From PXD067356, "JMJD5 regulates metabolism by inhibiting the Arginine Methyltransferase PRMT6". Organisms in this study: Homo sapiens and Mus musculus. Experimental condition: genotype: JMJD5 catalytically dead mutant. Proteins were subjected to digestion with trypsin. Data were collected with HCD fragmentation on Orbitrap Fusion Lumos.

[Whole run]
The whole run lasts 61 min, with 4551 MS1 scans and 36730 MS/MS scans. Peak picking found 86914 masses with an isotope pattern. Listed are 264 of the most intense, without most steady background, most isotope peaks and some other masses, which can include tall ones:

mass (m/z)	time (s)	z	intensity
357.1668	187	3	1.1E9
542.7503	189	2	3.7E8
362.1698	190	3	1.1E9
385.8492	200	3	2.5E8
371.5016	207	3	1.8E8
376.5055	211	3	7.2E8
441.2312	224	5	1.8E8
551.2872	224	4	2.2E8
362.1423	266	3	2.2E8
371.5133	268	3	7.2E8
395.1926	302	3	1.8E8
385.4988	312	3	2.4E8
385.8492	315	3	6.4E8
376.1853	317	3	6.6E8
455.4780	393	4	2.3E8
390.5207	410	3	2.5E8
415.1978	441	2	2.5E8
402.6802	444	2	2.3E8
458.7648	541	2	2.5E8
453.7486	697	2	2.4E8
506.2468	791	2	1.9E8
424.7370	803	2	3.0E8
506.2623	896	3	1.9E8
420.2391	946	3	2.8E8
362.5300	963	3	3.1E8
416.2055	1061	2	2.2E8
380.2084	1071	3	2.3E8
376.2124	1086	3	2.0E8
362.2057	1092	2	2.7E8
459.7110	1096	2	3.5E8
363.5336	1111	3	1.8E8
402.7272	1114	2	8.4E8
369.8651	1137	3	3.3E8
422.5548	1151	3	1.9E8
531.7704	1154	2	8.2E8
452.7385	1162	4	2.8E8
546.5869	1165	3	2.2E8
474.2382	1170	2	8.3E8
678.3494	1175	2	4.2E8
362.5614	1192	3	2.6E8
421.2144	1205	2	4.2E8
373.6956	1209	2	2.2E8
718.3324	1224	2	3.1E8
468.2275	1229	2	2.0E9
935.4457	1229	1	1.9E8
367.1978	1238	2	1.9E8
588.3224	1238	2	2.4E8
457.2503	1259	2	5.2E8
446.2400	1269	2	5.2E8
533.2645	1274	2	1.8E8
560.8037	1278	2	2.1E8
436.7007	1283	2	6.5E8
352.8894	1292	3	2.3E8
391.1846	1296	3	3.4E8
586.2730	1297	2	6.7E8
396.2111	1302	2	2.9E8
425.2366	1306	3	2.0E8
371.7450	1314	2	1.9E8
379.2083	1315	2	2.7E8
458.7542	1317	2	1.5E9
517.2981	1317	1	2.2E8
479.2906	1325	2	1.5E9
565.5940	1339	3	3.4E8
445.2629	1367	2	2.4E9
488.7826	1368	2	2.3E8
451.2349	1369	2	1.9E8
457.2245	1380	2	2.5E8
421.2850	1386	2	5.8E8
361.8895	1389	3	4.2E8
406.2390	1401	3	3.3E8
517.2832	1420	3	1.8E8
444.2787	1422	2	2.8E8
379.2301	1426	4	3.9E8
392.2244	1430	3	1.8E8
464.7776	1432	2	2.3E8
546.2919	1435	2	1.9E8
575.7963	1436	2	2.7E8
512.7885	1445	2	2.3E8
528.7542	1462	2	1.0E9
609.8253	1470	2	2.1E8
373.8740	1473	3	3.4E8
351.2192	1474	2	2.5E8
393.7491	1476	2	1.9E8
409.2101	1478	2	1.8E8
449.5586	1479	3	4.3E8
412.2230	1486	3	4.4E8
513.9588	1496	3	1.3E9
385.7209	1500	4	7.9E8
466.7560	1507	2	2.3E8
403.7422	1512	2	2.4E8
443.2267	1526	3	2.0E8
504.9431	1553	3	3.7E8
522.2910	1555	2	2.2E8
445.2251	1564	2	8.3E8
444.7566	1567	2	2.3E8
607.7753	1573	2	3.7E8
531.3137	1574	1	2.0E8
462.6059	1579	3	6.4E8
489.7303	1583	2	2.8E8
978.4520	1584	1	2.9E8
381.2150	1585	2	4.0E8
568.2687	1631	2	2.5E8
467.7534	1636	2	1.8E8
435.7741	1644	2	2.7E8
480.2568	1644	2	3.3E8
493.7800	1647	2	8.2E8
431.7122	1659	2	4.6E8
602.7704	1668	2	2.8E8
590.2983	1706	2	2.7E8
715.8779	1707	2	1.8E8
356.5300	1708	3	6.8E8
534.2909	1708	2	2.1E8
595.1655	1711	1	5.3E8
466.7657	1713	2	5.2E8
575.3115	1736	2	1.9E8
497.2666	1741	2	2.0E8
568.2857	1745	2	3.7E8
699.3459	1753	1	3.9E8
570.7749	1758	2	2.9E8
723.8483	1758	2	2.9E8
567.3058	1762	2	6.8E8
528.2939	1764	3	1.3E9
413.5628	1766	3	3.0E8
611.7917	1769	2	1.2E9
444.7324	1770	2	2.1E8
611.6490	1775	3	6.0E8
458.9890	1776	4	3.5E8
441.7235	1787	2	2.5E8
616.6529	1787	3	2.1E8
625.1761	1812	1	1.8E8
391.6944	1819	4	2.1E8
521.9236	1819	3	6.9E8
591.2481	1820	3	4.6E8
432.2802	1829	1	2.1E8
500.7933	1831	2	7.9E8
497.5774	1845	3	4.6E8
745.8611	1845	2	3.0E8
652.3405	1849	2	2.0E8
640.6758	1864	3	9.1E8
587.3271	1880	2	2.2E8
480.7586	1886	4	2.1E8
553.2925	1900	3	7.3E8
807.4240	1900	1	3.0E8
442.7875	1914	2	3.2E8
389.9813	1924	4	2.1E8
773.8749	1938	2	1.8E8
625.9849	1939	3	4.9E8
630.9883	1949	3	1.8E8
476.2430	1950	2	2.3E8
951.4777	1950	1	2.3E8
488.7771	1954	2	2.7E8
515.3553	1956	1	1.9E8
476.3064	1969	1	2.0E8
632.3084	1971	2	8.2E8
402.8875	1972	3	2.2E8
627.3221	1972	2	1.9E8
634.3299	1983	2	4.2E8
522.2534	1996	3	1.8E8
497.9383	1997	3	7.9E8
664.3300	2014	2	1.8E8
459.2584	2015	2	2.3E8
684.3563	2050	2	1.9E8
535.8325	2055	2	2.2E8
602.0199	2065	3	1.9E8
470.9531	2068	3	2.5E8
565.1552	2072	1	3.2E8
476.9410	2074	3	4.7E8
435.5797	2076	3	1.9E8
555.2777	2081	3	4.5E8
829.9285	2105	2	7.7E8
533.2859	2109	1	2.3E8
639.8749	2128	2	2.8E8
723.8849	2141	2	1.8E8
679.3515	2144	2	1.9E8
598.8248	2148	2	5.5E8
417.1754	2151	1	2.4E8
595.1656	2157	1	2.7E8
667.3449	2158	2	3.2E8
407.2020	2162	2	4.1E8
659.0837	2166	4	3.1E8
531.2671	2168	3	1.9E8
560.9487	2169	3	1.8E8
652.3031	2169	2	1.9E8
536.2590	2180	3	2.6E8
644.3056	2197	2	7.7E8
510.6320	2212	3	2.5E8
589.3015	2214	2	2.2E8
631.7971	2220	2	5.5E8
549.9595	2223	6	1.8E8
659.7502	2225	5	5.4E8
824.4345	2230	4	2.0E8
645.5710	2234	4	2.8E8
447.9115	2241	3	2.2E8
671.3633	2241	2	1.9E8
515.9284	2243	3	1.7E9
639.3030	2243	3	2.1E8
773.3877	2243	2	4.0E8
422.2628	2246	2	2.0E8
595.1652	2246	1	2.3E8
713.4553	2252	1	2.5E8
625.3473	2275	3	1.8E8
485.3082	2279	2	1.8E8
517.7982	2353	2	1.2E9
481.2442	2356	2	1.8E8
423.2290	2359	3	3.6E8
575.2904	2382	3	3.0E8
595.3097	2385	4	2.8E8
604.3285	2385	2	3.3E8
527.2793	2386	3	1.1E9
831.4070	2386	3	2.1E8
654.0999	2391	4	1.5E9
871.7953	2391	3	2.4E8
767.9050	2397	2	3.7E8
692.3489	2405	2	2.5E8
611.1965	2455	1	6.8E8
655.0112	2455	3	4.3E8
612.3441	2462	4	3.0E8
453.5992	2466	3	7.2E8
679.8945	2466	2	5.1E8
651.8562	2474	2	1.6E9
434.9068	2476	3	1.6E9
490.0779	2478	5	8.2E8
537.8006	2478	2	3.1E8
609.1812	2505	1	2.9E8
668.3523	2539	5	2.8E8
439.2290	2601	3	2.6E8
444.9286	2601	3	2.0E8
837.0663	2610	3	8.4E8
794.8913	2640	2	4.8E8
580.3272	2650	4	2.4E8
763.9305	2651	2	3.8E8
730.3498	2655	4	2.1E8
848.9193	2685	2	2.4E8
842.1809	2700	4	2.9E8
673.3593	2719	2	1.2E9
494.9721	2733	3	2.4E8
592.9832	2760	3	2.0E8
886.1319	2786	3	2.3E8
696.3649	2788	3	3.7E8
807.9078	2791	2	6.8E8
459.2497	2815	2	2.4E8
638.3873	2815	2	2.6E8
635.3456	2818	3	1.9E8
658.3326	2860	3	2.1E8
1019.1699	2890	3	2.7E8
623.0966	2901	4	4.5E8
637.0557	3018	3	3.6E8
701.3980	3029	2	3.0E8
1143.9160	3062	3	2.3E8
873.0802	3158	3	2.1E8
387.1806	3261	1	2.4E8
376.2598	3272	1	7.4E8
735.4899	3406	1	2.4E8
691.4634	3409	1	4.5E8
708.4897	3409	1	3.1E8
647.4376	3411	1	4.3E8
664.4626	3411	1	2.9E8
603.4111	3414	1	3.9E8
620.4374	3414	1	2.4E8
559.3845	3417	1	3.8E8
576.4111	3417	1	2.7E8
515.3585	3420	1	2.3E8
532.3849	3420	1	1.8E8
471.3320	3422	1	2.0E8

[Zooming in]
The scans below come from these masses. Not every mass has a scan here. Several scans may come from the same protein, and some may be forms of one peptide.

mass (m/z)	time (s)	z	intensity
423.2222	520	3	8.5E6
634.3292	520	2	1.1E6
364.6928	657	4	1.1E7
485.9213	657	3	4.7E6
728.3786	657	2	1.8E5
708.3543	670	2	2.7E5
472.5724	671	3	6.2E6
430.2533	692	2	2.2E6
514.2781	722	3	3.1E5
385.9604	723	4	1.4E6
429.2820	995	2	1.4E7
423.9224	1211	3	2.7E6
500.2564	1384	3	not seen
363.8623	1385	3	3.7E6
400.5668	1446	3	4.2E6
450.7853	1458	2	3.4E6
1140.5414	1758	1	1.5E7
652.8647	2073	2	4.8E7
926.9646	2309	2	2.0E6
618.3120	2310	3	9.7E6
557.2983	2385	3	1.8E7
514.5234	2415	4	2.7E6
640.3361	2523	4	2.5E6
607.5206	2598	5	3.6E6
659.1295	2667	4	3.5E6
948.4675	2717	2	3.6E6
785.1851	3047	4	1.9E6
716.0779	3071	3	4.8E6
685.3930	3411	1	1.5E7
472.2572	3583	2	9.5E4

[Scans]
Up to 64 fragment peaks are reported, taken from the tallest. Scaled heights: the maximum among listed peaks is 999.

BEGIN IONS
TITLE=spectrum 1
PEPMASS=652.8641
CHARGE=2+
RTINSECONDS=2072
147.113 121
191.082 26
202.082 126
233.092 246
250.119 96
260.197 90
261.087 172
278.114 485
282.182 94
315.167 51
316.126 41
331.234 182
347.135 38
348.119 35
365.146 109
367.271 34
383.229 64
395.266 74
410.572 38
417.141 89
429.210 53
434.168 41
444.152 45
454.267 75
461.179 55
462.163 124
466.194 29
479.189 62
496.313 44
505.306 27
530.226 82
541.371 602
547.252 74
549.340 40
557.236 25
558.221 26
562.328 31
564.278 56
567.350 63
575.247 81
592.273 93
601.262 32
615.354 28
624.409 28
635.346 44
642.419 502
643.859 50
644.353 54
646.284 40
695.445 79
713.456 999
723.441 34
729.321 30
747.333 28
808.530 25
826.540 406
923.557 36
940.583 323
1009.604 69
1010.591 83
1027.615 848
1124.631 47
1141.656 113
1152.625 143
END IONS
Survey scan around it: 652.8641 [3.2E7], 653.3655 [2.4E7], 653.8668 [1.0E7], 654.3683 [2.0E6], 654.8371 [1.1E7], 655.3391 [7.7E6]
Peaks accounted for: {"y7": 713.456, "y10": 1027.615, "y5": 541.371, "y6": 642.419, "b2": 278.114, "y8": 826.540, "y9": 940.583, "y3": 331.234, "b2-NH3": 261.087, "int NS": 202.082, "b4-NH3": 462.163, "y1": 147.113, "y11": 1141.656, "b3": 365.146, "a2": 250.119, "int PIA": 282.182, "b5": 592.273, "y2": 260.197, "y10-NH3": 1010.591, "b5-NH3": 575.247, "y7-H2O": 695.445, "int PIAI": 395.266, "y10-H2O": 1009.604, "int LATP": 383.229, "b4": 479.189, "a5": 564.278, "b4-H2O": 461.179, "precursor-NH3(2+)": 644.353, "int NSNL": 429.210, "int SNL": 315.167, "precursor-H2O(2+)": 643.859, "y11-NH3": 1124.631, "int NSN": 316.126, "b6-NH3": 646.284, "b3-H2O": 347.135, "y9-NH3": 923.557, "b3-NH3": 348.119, "y11-H2O(2+)": 562.328, "b7-NH3": 747.333, "y6-H2O": 624.409, "y10-H2O(2+)": 505.306, "y8-H2O": 808.530}
Proposed peptide: YNSNLATPIAIK, probability 0.99
Protein: Spindle and kinetochore-associated protein 3 (SKA3, Q8IX90)

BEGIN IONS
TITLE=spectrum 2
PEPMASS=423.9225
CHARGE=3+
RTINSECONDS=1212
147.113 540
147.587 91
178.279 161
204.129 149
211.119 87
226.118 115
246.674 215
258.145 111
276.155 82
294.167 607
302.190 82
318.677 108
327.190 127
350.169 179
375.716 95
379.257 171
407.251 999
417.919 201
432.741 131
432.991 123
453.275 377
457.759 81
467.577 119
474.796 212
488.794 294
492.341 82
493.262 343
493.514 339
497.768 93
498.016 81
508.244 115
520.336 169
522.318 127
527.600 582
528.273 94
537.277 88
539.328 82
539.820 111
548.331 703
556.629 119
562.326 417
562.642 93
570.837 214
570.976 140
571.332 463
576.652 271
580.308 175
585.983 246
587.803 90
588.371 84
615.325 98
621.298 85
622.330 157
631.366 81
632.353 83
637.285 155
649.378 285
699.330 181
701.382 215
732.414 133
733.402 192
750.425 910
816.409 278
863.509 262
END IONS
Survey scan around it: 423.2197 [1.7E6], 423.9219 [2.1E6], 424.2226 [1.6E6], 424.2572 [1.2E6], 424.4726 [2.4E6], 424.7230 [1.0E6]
Peaks accounted for: {"b3": 407.251, "y6": 750.425, "b2": 294.167, "y1": 147.113, "b9(2+)": 562.326, "b7(2+)": 453.275, "b8(2+)": 488.794, "y5": 649.378, "y7": 863.509, "precursor-H2O(3+)": 417.919, "y6-NH3": 733.402, "a3": 379.257, "b4": 520.336, "b3(2+)": 204.129, "b6-NH3": 732.414, "y6(2+)": 375.716, "b2(2+)": 147.587, "y5-NH3": 632.353, "b5-H2O(2+)": 302.190, "a4": 492.341, "b2-H2O": 276.155}
Proposed peptide: RHLLTQRAFK, probability 0.99
Protein: Pre-mRNA-processing-splicing factor 8 (PRPF8, Q6P2Q9)

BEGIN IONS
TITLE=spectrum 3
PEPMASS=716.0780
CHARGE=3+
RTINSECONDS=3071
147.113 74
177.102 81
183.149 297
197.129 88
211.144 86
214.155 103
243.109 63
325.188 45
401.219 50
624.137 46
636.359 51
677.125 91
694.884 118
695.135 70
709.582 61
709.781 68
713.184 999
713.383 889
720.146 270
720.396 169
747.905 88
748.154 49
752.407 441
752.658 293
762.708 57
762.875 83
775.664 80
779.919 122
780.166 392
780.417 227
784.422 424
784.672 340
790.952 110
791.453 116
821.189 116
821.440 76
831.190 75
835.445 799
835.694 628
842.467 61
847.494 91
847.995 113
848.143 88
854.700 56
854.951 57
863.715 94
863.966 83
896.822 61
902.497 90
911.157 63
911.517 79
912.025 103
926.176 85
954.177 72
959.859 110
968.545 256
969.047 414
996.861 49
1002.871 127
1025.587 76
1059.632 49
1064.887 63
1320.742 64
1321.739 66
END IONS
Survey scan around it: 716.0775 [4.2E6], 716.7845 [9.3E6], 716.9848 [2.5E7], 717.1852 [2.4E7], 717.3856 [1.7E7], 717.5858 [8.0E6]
Peaks accounted for: {"y17(2+) iso1": 969.047, "a2": 183.149, "y17(2+)": 968.545, "y13(2+) iso1": 791.453, "y14(2+) iso1": 847.995, "y13(2+)": 790.952, "y16(2+) iso1": 912.025, "y14(2+)": 847.494, "b2": 211.144, "y16(2+)": 911.517, "y1": 147.113, "y11 iso1": 1321.739, "y11": 1320.742, "y9": 1059.632, "b3": 325.188}
Proposed peptide: PINGAIFIFNPRTGQLFLK, probability 0.55
Protein: Pre-mRNA-processing-splicing factor 8 (PRPF8, Q6P2Q9), if the peptide is right

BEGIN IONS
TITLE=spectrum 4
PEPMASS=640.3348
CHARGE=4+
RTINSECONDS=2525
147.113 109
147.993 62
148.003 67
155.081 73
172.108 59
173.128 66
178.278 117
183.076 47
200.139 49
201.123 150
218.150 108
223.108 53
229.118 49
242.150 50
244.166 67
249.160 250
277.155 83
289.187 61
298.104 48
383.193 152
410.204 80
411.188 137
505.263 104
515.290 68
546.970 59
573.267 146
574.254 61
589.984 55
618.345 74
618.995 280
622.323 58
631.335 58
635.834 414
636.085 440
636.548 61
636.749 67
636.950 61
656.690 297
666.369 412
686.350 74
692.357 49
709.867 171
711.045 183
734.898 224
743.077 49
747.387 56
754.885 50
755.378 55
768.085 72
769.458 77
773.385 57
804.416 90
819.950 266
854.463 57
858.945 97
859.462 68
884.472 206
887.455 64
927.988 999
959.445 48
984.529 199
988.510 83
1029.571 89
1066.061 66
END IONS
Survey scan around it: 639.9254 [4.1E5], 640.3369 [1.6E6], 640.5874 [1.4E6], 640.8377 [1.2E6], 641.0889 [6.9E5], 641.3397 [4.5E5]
Peaks accounted for: {"y17(2+)": 927.988, "precursor-NH3(4+)": 636.085, "precursor-H2O(4+)": 635.834, "y12(2+)": 666.369, "y18(3+)": 656.690, "y17(3+)": 618.995, "y15(2+)": 819.950, "int LY-CO": 249.160, "y13(2+)": 734.898, "y16(2+)": 884.472, "y18(2+)": 984.529, "y19(3+)": 711.045, "y2-NH3": 201.123, "b5-H2O": 573.267, "b4-NH3": 411.188, "y1": 147.113, "y2": 218.150, "int DLYI": 505.263, "b18-H2O(2+)": 988.510, "int LY": 277.155, "b4-H2O": 410.204, "b6-H2O": 686.350, "y19(2+)": 1066.061, "b5-NH3": 574.254, "y3": 289.187, "y15(3+)": 546.970, "a2": 172.108, "y6": 622.323, "b7-H2O": 773.385, "y16(3+)": 589.984, "y2-H2O": 200.139, "int DL": 229.118, "b3-NH3": 298.104, "b9-H2O": 959.445, "b2-NH3": 183.076}
Proposed peptide: QADLYISEGLHPRIITEGFEAAK, probability 0.99
Protein: T-complex protein 1 subunit zeta (CCT6A, P40227)

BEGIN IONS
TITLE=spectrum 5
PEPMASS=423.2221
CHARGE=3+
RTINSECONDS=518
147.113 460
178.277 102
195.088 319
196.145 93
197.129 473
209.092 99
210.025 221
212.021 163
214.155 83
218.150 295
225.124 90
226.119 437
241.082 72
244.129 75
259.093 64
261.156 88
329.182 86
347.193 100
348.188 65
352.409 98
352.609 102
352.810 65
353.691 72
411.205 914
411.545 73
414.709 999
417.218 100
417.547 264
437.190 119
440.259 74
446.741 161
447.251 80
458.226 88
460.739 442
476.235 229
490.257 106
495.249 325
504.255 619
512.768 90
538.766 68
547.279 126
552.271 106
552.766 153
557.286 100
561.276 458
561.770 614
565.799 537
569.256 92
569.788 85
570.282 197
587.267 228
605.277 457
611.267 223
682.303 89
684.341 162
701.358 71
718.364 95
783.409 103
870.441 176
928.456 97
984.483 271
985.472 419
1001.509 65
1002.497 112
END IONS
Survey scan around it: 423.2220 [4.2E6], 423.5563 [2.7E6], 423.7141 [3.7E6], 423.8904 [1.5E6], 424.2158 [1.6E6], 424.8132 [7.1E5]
Peaks accounted for: {"b7(2+)": 411.205, "b9(2+)": 504.255, "y10(2+)": 565.799, "y1": 147.113, "b10(2+)": 561.276, "b8(2+)": 460.739, "b9-H2O(2+)": 495.249, "b2": 195.088, "precursor-NH3(3+)": 417.547, "b10-NH3(2+)": 552.766, "b4": 437.190, "b10-H2O(2+)": 552.271, "y10-NH3(2+)": 557.286, "precursor-H2O(3+)": 417.218, "y2": 261.156, "y4": 447.251, "y2-NH3": 244.129, "b6(2+)": 353.691, "y6-NH3": 701.358, "y3": 348.188}
Proposed peptide: HGQNIRDVSNK, probability 0.99
Protein: Spindle and kinetochore-associated protein 3 (SKA3, Q8IX90)

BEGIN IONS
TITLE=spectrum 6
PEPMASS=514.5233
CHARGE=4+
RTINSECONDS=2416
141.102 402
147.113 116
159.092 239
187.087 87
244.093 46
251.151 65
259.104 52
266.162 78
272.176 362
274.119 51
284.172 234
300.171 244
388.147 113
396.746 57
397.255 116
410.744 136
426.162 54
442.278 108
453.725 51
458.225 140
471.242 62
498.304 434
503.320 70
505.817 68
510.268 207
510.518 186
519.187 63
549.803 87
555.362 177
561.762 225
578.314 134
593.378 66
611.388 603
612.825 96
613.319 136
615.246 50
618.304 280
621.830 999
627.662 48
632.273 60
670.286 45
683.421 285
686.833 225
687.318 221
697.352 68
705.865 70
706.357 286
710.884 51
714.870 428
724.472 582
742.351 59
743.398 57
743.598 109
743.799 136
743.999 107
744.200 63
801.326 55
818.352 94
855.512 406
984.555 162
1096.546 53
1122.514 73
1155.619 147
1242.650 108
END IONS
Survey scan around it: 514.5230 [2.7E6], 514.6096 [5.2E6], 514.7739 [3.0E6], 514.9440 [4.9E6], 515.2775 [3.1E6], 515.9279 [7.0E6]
Peaks accounted for: {"b6": 683.421, "y9(2+)": 618.304, "W immonium": 159.092, "y8(2+)": 561.762, "y10(2+)": 686.833, "precursor-NH3(4+)": 510.268, "precursor-NH3(4+) iso1": 510.518, "b5": 555.362, "y10(3+)": 458.225, "b7(2+)": 410.744, "y1": 147.113, "b4": 442.278, "y8": 1122.514, "y11-NH3(2+)": 742.351, "y6(2+)": 453.725}
Proposed peptide: ARTILQHLSEAWRC[Carbamidomethyl]WK, probability 0.90
Protein: Pre-mRNA-processing-splicing factor 8 (PRPF8, Q6P2Q9)

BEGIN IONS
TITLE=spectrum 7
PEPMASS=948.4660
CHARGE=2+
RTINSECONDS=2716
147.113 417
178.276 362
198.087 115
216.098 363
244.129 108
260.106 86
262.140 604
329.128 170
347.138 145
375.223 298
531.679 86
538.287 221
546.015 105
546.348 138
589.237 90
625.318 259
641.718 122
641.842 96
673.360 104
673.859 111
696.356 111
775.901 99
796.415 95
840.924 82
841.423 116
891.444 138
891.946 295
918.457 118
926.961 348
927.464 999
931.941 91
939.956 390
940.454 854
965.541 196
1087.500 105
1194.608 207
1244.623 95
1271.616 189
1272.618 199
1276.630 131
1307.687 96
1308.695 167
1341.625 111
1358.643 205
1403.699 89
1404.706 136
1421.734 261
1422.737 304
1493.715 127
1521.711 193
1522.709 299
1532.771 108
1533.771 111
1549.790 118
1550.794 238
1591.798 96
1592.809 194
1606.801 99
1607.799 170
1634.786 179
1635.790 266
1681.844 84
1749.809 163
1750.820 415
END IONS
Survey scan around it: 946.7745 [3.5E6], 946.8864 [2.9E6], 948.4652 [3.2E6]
Peaks accounted for: {"precursor-NH3(2+) iso1": 940.454, "y2": 262.140, "y1": 147.113, "precursor-NH3(2+)": 939.956, "b2": 216.098, "y12 iso1": 1422.737, "b13 iso1": 1522.709, "y3": 375.223, "b14 iso1": 1635.790, "y12": 1421.734, "y5": 625.318, "y4": 538.287, "y10": 1194.608, "b12": 1358.643, "b11 iso1": 1272.618, "y8": 965.541, "b13": 1521.711, "b11": 1271.616, "b14": 1634.786, "b3-H2O": 329.128, "a14 iso1": 1607.799, "b15": 1749.809, "b3": 347.138, "y15(2+)": 891.444, "y12-NH3": 1404.706, "a13": 1493.715, "y13": 1549.790, "y14(2+) iso1": 841.423, "b2-H2O": 198.087, "y6": 696.356, "b12-NH3": 1341.625, "y13-NH3 iso1": 1533.771, "y2-H2O": 244.129, "y13-NH3": 1532.771, "b9": 1087.500, "a14": 1606.801, "y11": 1307.687, "b5": 589.237, "int MQ": 260.106, "y14(2+)": 840.924}
Proposed peptide: [Carbamyl]-ATMQNLNDRLASYLDK, probability 0.85
Protein: Keratin, type I cytoskeletal 17 (KRT17, Q04695) (or a close relative), a common contaminant

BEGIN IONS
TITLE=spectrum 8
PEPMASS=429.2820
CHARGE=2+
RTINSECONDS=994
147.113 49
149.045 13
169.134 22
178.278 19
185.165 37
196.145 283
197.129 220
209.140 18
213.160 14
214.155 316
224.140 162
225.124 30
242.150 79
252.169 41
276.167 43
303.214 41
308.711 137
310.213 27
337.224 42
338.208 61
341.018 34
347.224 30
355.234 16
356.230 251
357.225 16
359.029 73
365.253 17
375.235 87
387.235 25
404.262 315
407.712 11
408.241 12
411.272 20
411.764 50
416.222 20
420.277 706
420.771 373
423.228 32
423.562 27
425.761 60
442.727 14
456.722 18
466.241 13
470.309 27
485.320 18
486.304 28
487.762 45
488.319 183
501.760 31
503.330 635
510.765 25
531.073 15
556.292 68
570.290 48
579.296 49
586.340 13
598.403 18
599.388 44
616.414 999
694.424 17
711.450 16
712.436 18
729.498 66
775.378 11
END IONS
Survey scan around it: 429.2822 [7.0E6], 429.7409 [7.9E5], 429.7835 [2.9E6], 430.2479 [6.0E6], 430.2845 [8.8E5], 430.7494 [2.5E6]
Peaks accounted for: {"y5": 616.414, "precursor-H2O(2+)": 420.277, "y4": 503.330, "precursor-NH3(2+)": 420.771, "a2": 214.155, "y3": 404.262, "b6(2+)": 356.230, "b2-H2O": 224.140, "y5(2+)": 308.711, "b2": 242.150, "y6": 729.498, "b3-NH3": 338.208, "y1": 147.113, "y5-NH3": 599.388, "b3-H2O": 337.224, "y2": 303.214, "y4(2+)": 252.169, "int IV-CO": 185.165, "b2-NH3": 225.124, "b6-H2O(2+)": 347.224, "y4-NH3": 486.304, "int IVTR": 470.309, "y3-NH3": 387.235, "y4-H2O": 485.320, "y5-H2O": 598.403, "y6(2+)": 365.253, "b6-NH3": 694.424, "int VTR": 357.225, "b6": 711.450, "b3": 355.234, "int IV": 213.160}
Proposed peptide: QIIVTRK, probability 0.98
Protein: Pre-mRNA-processing-splicing factor 8 (PRPF8, Q6P2Q9)

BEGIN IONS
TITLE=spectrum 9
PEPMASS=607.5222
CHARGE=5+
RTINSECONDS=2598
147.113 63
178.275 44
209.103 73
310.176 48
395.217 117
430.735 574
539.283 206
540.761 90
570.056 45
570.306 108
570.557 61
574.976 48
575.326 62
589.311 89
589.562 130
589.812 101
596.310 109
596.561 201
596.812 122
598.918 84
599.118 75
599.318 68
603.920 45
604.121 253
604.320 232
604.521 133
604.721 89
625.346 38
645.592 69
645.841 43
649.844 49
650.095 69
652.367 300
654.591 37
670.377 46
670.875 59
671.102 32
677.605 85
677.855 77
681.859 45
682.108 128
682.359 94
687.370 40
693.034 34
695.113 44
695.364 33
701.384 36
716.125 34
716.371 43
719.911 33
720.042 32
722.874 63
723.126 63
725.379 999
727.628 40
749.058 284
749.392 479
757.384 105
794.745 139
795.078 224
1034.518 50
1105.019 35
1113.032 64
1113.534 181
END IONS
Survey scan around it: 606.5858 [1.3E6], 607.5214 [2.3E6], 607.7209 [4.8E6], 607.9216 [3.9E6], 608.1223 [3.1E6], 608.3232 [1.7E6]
Peaks accounted for: {"b18(3+)": 725.379, "y7(2+)": 430.735, "b19(3+) iso1": 749.392, "y5": 652.367, "b19(3+)": 749.058, "precursor-NH3(5+)": 604.121, "precursor-NH3(5+) iso1": 604.320, "b20(3+) iso1": 795.078, "y4": 539.283, "b20(3+)": 794.745, "precursor-NH3(5+) iso2": 604.521, "y6(2+)": 395.217, "b6": 757.384, "precursor-NH3(5+) iso3": 604.721, "int AH": 209.103, "y1": 147.113, "y2": 310.176, "precursor-H2O(5+)": 603.920}
Proposed peptide: TRLEQEIATYRRLLEGEDAHLTQYK, probability 0.90
Protein: Keratin, type I cytoskeletal 17 (KRT17, Q04695) (or a close relative), a common contaminant

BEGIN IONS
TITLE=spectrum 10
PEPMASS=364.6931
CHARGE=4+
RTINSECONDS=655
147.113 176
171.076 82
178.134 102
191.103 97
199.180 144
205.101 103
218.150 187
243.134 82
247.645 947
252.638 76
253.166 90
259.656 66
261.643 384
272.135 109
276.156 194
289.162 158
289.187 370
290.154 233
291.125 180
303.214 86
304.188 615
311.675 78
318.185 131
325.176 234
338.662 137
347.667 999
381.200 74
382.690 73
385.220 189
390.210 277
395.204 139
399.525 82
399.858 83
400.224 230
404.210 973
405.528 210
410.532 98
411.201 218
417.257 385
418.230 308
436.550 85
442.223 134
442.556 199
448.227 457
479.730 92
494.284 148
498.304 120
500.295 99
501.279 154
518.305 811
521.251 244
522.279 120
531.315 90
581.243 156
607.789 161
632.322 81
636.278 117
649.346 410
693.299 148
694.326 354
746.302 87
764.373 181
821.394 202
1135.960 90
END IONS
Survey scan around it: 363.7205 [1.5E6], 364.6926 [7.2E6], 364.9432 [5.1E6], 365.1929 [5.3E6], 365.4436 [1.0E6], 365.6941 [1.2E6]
Peaks accounted for: {"b7(2+)": 404.210, "y4": 518.305, "y11(3+)": 448.227, "y5": 649.346, "y3": 417.257, "y5(2+)": 325.176, "y7(2+)": 411.201, "y7": 821.394, "int IRD": 385.220, "y6": 764.373, "y1": 147.113, "y4-NH3": 501.279, "a2": 199.180, "b7-H2O(2+)": 395.204, "b5(2+)": 318.185, "int IRDH": 522.279, "b4": 498.304, "y4-H2O": 500.295, "y10(3+)": 410.532, "y8(2+)": 479.730, "y2": 303.214, "y5-NH3": 632.322, "y6(2+)": 382.690, "y4(2+)": 259.656}
Proposed peptide: IIRDHGDMTNRK, probability 0.99
Protein: Pre-mRNA-processing-splicing factor 8 (PRPF8, Q6P2Q9)

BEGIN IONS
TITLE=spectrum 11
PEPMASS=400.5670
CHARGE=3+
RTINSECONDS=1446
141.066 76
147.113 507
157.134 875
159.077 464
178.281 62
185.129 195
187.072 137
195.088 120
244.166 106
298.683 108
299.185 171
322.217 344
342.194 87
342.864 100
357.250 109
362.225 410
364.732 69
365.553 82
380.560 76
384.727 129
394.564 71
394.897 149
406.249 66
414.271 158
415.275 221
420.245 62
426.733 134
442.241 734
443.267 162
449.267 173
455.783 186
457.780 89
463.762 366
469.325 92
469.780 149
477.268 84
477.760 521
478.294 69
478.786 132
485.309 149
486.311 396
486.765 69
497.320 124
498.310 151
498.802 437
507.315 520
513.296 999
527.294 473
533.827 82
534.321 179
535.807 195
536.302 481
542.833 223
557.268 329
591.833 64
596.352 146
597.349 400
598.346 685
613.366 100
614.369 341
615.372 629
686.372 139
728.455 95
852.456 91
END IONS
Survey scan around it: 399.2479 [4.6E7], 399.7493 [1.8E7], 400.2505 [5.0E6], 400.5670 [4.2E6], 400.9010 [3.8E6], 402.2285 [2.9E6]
Peaks accounted for: {"b4": 442.241, "b9(2+)": 477.760, "y9(2+)": 507.315, "y1": 147.113, "b10(2+)": 527.294, "a2": 159.077, "y9-NH3(2+)": 498.802, "y10(3+)": 362.225, "y6(2+)": 322.217, "b5": 557.268, "y10(2+)": 542.833, "y10-NH3(2+)": 534.321, "y8-NH3(2+)": 449.267, "y9-H2O(2+)": 498.310, "b2": 187.072, "y8(2+)": 457.780, "y10-H2O(2+)": 533.827, "precursor-H2O(3+)": 394.564}
Proposed peptide: DAVRDGLRAVK, probability 0.99
Protein: T-complex protein 1 subunit zeta (CCT6A, P40227)
Likely also present: ALQAGPLK [z=2] - b2 185.129, y3 357.250, y4 414.271, y5 485.309, y6 613.366

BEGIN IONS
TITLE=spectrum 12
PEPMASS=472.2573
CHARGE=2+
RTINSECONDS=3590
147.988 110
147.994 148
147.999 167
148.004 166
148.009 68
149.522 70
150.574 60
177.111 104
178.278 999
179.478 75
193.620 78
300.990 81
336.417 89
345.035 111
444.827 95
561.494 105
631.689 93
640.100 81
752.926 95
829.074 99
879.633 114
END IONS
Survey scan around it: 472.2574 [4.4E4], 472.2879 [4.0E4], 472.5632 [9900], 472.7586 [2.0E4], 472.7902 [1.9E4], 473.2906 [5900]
Peaks accounted for: -
Proposed peptide: not identified

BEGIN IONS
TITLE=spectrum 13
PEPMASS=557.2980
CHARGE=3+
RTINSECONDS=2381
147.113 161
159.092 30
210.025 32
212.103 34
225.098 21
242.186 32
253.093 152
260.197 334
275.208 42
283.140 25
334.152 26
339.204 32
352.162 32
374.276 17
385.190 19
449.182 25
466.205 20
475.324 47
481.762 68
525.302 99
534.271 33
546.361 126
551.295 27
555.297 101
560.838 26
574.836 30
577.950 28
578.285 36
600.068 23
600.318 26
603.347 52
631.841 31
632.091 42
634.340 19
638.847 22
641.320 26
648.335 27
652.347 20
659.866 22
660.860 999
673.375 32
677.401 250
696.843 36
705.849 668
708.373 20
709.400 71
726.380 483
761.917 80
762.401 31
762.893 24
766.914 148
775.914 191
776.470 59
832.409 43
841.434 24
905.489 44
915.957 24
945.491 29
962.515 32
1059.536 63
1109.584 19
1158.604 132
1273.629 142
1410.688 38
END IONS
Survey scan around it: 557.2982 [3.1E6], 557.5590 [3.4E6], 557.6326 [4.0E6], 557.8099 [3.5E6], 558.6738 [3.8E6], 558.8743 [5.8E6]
Peaks accounted for: {"b12(2+)": 705.849, "y2": 260.197, "y1": 147.113, "b2": 253.093, "y13(2+)": 766.914, "b10(2+)": 555.297, "y12(2+)": 709.400, "b9(2+)": 481.762, "b12": 1410.688, "b12-H2O(2+)": 696.843, "y2-H2O": 242.186, "b3": 352.162, "b9": 962.515, "W immonium": 159.092, "b9-NH3": 945.491, "precursor-H2O(3+)": 551.295, "b11(2+)": 648.335, "b3-H2O": 334.152, "b4-NH3": 449.182, "y11(2+)": 659.866, "a2": 225.098, "b4": 466.205, "y5": 708.373, "b10": 1109.584}
Proposed peptide: HDVNLGRAVFWDIK, probability 0.99
Protein: Pre-mRNA-processing-splicing factor 8 (PRPF8, Q6P2Q9)

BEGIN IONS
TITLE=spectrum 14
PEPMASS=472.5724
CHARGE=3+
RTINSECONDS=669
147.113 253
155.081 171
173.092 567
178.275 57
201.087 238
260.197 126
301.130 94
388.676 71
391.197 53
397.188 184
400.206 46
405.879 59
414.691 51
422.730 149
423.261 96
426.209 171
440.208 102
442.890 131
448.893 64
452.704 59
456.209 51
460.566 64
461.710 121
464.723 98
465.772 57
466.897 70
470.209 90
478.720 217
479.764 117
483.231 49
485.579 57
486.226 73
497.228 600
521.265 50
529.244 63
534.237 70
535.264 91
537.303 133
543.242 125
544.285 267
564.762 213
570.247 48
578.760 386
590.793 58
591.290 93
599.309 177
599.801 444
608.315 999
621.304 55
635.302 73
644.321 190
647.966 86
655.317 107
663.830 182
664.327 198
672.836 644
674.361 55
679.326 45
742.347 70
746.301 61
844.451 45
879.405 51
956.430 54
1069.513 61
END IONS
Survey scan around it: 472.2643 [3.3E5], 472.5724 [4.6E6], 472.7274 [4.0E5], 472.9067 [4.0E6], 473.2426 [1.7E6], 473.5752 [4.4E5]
Peaks accounted for: {"y9(2+)": 608.315, "y10(2+)": 672.836, "b8(2+)": 497.228, "a2": 173.092, "y9-NH3(2+)": 599.801, "b9(2+)": 578.760, "y8(2+)": 544.285, "y1": 147.113, "b2": 201.087, "y10-NH3(2+)": 664.327, "y10-H2O(2+)": 663.830, "y9-H2O(2+)": 599.309, "y4": 537.303, "y2": 260.197, "y7(2+)": 479.764, "b7(2+)": 440.208, "y3": 423.261, "b10(2+)": 635.302, "precursor-NH3(3+)": 466.897, "b6": 742.347, "y10(3+)": 448.893, "y9(3+)": 405.879, "y5": 674.361, "int NYL": 391.197, "b7": 879.405, "b9-NH3(2+)": 570.247}
Proposed peptide: AEQERQHNYLK, probability 0.99
Protein: Pre-mRNA-processing-splicing factor 8 (PRPF8, Q6P2Q9)

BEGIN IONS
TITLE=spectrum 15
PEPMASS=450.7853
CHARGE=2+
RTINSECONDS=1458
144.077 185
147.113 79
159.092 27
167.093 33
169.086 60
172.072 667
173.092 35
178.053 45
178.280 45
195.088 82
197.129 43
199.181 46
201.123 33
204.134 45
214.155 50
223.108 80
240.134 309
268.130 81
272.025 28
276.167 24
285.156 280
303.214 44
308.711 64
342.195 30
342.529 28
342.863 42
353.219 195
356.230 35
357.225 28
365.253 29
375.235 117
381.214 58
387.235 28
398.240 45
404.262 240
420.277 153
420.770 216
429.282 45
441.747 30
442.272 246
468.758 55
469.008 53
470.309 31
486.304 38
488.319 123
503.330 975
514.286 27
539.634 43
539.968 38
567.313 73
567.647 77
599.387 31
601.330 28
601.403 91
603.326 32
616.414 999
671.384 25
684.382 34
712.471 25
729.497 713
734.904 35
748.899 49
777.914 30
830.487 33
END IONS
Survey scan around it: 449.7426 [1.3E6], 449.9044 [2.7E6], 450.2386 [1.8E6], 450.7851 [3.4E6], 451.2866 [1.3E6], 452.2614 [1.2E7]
Relative to scan 8, the neutral mass is about 43.01 Da heavier. Shared peaks include that scan's y1, y2, y3, y4, y5, y5(2+), y6 and y6(2+). Moved by the same mass: that scan's b2 to 285.156, b3 to 398.240.
Peaks accounted for: {"y5": 616.414, "y4": 503.330, "y6": 729.497, "b1": 172.072, "b2": 285.156, "precursor-NH3(2+)": 442.272, "y3": 404.262, "a1": 144.077, "b2-NH3": 268.130, "y1": 147.113, "y5(2+)": 308.711, "b3-NH3": 381.214, "b3": 398.240, "y2": 303.214, "y4-NH3": 486.304, "int VT": 201.123, "y5-NH3": 599.387, "int IVTR": 470.309, "y6(2+)": 365.253, "y3-NH3": 387.235, "int VTR": 357.225, "y6-NH3": 712.471}
Proposed peptide: [Carbamyl]-QIIVTRK, probability 0.85
Protein: Pre-mRNA-processing-splicing factor 8 (PRPF8, Q6P2Q9)

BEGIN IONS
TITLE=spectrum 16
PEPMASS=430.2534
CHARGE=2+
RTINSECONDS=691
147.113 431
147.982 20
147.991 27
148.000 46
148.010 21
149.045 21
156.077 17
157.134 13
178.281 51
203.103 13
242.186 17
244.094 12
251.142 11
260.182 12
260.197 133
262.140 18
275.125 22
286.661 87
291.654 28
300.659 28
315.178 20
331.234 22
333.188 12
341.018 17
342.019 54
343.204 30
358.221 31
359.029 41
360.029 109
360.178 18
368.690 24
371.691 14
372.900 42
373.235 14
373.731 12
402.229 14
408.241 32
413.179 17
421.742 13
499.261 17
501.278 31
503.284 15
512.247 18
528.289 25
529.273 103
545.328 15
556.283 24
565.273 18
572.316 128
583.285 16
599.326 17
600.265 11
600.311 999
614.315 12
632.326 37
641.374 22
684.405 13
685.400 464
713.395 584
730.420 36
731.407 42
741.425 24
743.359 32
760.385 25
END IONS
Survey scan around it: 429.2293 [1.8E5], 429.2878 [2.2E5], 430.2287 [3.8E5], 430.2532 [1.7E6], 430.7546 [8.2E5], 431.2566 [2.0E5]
Peaks accounted for: {"b5": 600.311, "b6": 713.395, "a6": 685.400, "y1": 147.113, "y2": 260.197, "a5": 572.316, "b5(2+)": 300.659, "b5-H2O(2+)": 291.654, "y2-H2O": 242.186, "b5-NH3": 583.285, "precursor-NH3(2+)": 421.742, "b2": 244.094}
Proposed peptide: [Carbamyl]-EALSRIK, probability 0.20; else TGRDVAIK, probability 0.15
Protein: Pre-mRNA-processing-splicing factor 8 (PRPF8, Q6P2Q9) (or a close relative), if the peptide is right

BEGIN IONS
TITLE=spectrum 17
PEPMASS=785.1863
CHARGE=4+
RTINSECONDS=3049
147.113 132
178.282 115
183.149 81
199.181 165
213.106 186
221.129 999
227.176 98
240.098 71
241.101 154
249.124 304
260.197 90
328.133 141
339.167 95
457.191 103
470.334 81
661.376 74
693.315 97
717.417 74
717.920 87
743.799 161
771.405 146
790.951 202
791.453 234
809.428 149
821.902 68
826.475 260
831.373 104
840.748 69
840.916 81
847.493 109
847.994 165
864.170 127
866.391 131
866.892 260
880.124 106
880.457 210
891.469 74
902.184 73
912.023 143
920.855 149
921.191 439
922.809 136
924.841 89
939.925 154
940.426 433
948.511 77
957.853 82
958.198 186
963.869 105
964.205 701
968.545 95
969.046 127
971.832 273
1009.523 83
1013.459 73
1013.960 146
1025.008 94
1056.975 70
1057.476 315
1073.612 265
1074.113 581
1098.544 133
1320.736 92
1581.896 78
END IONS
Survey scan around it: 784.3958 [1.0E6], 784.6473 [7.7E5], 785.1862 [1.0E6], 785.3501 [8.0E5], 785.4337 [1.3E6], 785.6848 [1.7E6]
Peaks accounted for: {"a2": 221.129, "y19(2+) iso1": 1074.113, "y25(3+) iso1": 921.191, "b2": 249.124, "y19(2+)": 1073.612, "y13(2+) iso1": 791.453, "y13(2+)": 790.951, "y14(2+) iso1": 847.994, "y25(3+)": 920.855, "y1": 147.113, "y17(2+) iso1": 969.046, "y14(2+)": 847.493, "y26(3+)": 963.869, "y17(2+)": 968.545, "y11": 1320.736, "y2": 260.197, "y12(2+) iso1": 717.920, "y12(2+)": 717.417}
Proposed peptide: TFEGNLTTKPINGAIFIFNPRTGQLFLK, probability 0.90
Protein: Pre-mRNA-processing-splicing factor 8 (PRPF8, Q6P2Q9)

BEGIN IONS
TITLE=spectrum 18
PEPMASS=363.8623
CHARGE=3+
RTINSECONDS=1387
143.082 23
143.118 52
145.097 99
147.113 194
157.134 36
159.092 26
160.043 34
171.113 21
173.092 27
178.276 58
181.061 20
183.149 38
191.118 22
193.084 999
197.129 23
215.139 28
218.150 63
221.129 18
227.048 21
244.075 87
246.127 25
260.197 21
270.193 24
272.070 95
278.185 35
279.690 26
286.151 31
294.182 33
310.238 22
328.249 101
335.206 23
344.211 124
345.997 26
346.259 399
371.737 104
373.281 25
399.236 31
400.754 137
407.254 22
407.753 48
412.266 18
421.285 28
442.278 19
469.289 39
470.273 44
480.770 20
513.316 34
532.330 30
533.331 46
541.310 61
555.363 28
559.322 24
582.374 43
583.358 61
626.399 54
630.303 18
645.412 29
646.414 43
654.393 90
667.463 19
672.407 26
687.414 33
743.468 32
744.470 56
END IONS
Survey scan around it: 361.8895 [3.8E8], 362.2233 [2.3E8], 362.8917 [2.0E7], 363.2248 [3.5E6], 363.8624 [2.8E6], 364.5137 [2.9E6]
Peaks accounted for: {"y1": 147.113, "y7(2+)": 400.754, "y6(2+)": 344.211, "b2-H2O": 272.070, "y2": 218.150, "y6": 687.414, "y5(2+)": 279.690, "y6-H2O(2+)": 335.206, "y8(2+)": 480.770}
Proposed peptide: EC[Carbamidomethyl]LERALAK, probability 0.99
Protein: Mediator of RNA polymerase II transcription subunit 10 (MED10, Q9BTT4)

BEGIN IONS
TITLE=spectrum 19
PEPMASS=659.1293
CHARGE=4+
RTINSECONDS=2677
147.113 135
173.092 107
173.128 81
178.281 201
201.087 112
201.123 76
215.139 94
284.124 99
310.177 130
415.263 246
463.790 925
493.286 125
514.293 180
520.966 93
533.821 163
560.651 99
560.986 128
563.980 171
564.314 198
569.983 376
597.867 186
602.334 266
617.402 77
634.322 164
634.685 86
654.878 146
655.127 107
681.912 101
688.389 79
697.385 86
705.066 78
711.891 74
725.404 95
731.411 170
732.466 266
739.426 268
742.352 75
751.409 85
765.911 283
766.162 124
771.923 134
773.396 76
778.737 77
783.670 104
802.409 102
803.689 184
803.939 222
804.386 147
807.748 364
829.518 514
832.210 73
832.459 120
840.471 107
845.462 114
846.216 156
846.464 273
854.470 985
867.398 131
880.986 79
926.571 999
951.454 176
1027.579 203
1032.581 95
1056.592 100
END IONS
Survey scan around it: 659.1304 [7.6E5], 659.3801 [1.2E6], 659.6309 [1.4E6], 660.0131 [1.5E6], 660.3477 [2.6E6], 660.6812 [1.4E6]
Peaks accounted for: {"y8": 926.571, "b14(2+)": 854.470, "y8(2+)": 463.790, "y7": 829.518, "b14(3+)": 569.983, "b12(2+)": 739.426, "b15(3+)": 602.334, "y6": 732.466, "y7(2+)": 415.263, "b9(2+)": 597.867, "b8(2+)": 533.821, "precursor-NH3(4+)": 654.878, "y1": 147.113, "y2": 310.177, "y15(3+)": 560.986, "b12(3+)": 493.286, "b14-H2O(2+)": 845.462, "precursor-NH3(4+) iso1": 655.127, "b11(2+)": 681.912, "b18(2+)": 1056.592, "int PAD": 284.124, "b16(3+)": 634.685, "int PPPLLV": 617.402}
Proposed peptide: RRLFPPWIKPADTEPPPLLVYK, probability 0.99
Protein: Pre-mRNA-processing-splicing factor 8 (PRPF8, Q6P2Q9)

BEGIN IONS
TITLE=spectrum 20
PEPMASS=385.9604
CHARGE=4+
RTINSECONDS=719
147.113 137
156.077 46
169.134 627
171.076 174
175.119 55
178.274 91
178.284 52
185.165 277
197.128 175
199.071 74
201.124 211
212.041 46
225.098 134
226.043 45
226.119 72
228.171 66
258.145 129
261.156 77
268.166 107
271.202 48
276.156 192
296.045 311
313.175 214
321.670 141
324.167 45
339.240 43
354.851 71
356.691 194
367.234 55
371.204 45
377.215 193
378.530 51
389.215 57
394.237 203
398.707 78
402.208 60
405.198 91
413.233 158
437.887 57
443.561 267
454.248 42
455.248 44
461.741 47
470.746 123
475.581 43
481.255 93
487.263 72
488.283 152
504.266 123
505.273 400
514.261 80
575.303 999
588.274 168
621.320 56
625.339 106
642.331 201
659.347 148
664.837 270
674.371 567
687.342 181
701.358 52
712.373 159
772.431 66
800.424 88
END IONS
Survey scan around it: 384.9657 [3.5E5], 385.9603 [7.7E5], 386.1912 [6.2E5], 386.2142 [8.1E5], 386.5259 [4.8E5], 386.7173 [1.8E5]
Peaks accounted for: {"y4": 505.273, "a2": 185.165, "y11(2+)": 664.837, "y11(3+)": 443.561, "y5": 642.331, "y3": 377.215, "y12-H2O(2+)": 712.373, "y5(2+)": 321.670, "y12(3+)": 481.255, "b7": 800.424, "y4-H2O": 487.263, "a7": 772.431, "y10(2+)": 621.320, "y1": 175.119, "y6(2+)": 371.204}
Proposed peptide: VISSREQVHQTTR, probability 0.99
Protein: Keratin, type I cytoskeletal 17 (KRT17, Q04695) (or a close relative), a common contaminant

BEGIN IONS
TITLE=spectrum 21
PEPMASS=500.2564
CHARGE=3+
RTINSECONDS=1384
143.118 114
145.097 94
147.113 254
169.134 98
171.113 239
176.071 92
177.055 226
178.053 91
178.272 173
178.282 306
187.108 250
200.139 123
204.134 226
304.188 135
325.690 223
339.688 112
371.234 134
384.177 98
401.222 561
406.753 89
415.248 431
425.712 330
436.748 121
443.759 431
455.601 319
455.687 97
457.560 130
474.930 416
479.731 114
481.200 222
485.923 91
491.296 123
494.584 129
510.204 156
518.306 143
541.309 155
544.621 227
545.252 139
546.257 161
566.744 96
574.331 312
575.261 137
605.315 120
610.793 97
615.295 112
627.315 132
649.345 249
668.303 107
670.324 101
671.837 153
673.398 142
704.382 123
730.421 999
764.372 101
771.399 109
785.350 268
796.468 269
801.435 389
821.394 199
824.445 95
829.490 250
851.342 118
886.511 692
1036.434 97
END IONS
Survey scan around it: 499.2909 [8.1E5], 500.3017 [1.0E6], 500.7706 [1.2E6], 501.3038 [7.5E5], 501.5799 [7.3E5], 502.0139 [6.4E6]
Relative to scan 10, the neutral mass is about 43.00 Da heavier. The peaks in common include scan 10's y1, y4, y5, y6, y7 and y8(2+). Moved by the same mass, divided by the ion's charge: scan 10's b4 to 541.309, b5(2+) to 339.688, b7(2+) to 425.712.
Peaks accounted for: {"b7(2+)": 425.712, "y1": 147.113, "y5": 649.345, "y7": 821.394, "b4": 541.309, "y11(2+)": 671.837, "y4": 518.306, "precursor-NH3(3+)": 494.584, "y8(2+)": 479.731, "y10(2+)": 615.295, "b5(2+)": 339.688, "y6": 764.372}
Proposed peptide: [Carbamyl]-IIRDHGDMTNRK, probability 0.75
Protein: Pre-mRNA-processing-splicing factor 8 (PRPF8, Q6P2Q9), if the peptide is right

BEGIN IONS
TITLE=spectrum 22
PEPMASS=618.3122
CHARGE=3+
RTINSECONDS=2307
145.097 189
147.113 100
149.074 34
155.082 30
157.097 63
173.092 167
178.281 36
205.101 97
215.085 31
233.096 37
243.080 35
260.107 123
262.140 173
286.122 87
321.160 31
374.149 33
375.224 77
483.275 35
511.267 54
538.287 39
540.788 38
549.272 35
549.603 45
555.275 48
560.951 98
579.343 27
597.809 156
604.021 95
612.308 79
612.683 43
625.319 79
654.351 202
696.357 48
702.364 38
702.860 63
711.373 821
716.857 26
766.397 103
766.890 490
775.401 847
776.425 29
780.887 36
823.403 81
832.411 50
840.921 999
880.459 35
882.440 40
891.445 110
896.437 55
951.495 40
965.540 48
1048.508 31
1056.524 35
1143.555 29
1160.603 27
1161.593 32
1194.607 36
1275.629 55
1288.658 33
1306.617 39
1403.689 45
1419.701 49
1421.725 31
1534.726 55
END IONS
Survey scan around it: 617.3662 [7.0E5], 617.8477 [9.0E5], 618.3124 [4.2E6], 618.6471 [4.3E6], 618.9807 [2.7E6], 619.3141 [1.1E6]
Compared with scan 7, this peptide measures about 43.00 Da lighter. Shared peaks include that scan's y3, y4, y5, y6, y8, y10, y14(2+) and y15(2+). Moved by the same mass: that scan's b2 to 173.092.
Peaks accounted for: {"y14(2+)": 840.921, "y13(2+)": 775.401, "y12(2+)": 711.373, "y13-NH3(2+)": 766.890, "y11(2+)": 654.351, "a2": 145.097, "y2": 262.140, "b2": 173.092, "y10(2+)": 597.809, "int MQ": 260.107, "y15(2+)": 891.445, "y13-H2O(2+)": 766.397, "y1": 147.113, "y14(3+)": 560.951, "int TM-CO": 205.101, "b3-H2O": 286.122, "y5": 625.319, "precursor-H2O(3+)": 612.308, "y3": 375.224, "y12-NH3(2+)": 702.860, "y14-NH3(2+)": 832.411, "y8": 965.540, "y6": 696.357, "y15-H2O(2+)": 882.440, "y4": 538.287, "y9(2+)": 540.788, "y12-H2O(2+)": 702.364, "int TM": 233.096, "y10": 1194.607, "y8(2+)": 483.275, "int MQN": 374.149, "int TM-H2O": 215.085, "b2-H2O": 155.082}
Proposed peptide: ATMQNLNDRLASYLDK, probability 0.99
Protein: Keratin, type I cytoskeletal 17 (KRT17, Q04695) (or a close relative), a common contaminant

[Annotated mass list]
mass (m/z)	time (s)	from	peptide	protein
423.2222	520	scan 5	HGQNIRDVSNK	SKA3
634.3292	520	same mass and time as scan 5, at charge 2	HGQNIRDVSNK	SKA3
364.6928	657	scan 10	IIRDHGDMTNRK	PRPF8
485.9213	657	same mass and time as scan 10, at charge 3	IIRDHGDMTNRK	PRPF8
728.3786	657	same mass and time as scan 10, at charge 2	IIRDHGDMTNRK	PRPF8
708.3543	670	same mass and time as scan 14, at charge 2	AEQERQHNYLK	PRPF8
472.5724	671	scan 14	AEQERQHNYLK	PRPF8
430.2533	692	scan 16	[Carbamyl]-EALSRIK (only a guess)	PRPF8 (or a close relative), if the peptide is right
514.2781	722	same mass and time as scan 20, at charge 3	VISSREQVHQTTR	KRT17 (or a close relative), a contaminant
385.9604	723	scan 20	VISSREQVHQTTR	KRT17 (or a close relative), a contaminant
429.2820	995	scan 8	QIIVTRK	PRPF8
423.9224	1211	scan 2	RHLLTQRAFK	PRPF8
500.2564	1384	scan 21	[Carbamyl]-IIRDHGDMTNRK (uncertain)	PRPF8, if the peptide is right
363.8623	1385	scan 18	EC[Carbamidomethyl]LERALAK	MED10
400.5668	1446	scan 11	DAVRDGLRAVK	CCT6A
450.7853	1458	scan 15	[Carbamyl]-QIIVTRK	PRPF8
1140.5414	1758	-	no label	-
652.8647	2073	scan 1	YNSNLATPIAIK	SKA3
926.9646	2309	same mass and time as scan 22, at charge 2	ATMQNLNDRLASYLDK	KRT17 (or a close relative), a contaminant
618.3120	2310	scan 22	ATMQNLNDRLASYLDK	KRT17 (or a close relative), a contaminant
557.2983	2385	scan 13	HDVNLGRAVFWDIK	PRPF8
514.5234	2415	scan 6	ARTILQHLSEAWRC[Carbamidomethyl]WK	PRPF8
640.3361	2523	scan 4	QADLYISEGLHPRIITEGFEAAK	CCT6A
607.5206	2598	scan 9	TRLEQEIATYRRLLEGEDAHLTQYK	KRT17 (or a close relative), a contaminant
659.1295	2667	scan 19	RRLFPPWIKPADTEPPPLLVYK	PRPF8
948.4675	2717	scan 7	[Carbamyl]-ATMQNLNDRLASYLDK	KRT17 (or a close relative), a contaminant
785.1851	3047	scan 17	TFEGNLTTKPINGAIFIFNPRTGQLFLK	PRPF8
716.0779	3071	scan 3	PINGAIFIFNPRTGQLFLK (uncertain)	PRPF8, if the peptide is right
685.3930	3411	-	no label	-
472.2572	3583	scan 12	no label	-

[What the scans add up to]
- Scans 1 and 5: 2 peptides of Spindle and kinetochore-associated protein 3 (SKA3, Q8IX90). These scans cover residues 378-389 and 400-410 of its 412 residues.
- Scans 2, 6, 8, 10, 13, 14, 15, 17 and 19: 8 peptides of Pre-mRNA-processing-splicing factor 8 (PRPF8, Q6P2Q9). These scans cover residues 69-80, 706-721, 786-796, 883-892, 933-954, 1145-1158, 1793-1820 and 1860-1866 of its 2335 residues. Scans 3, 16 and 21 may belong here too.
- Scans 4 and 11: 2 peptides of T-complex protein 1 subunit zeta (CCT6A, P40227). These scans cover residues 105-127 and 389-399 of its 531 residues.
- Scans 7, 9, 20 and 22: 3 peptides of Keratin, type I cytoskeletal 17 (KRT17, Q04695), a common contaminant. These scans cover residues 86-101, 375-399 and 420-432 of its 432 residues.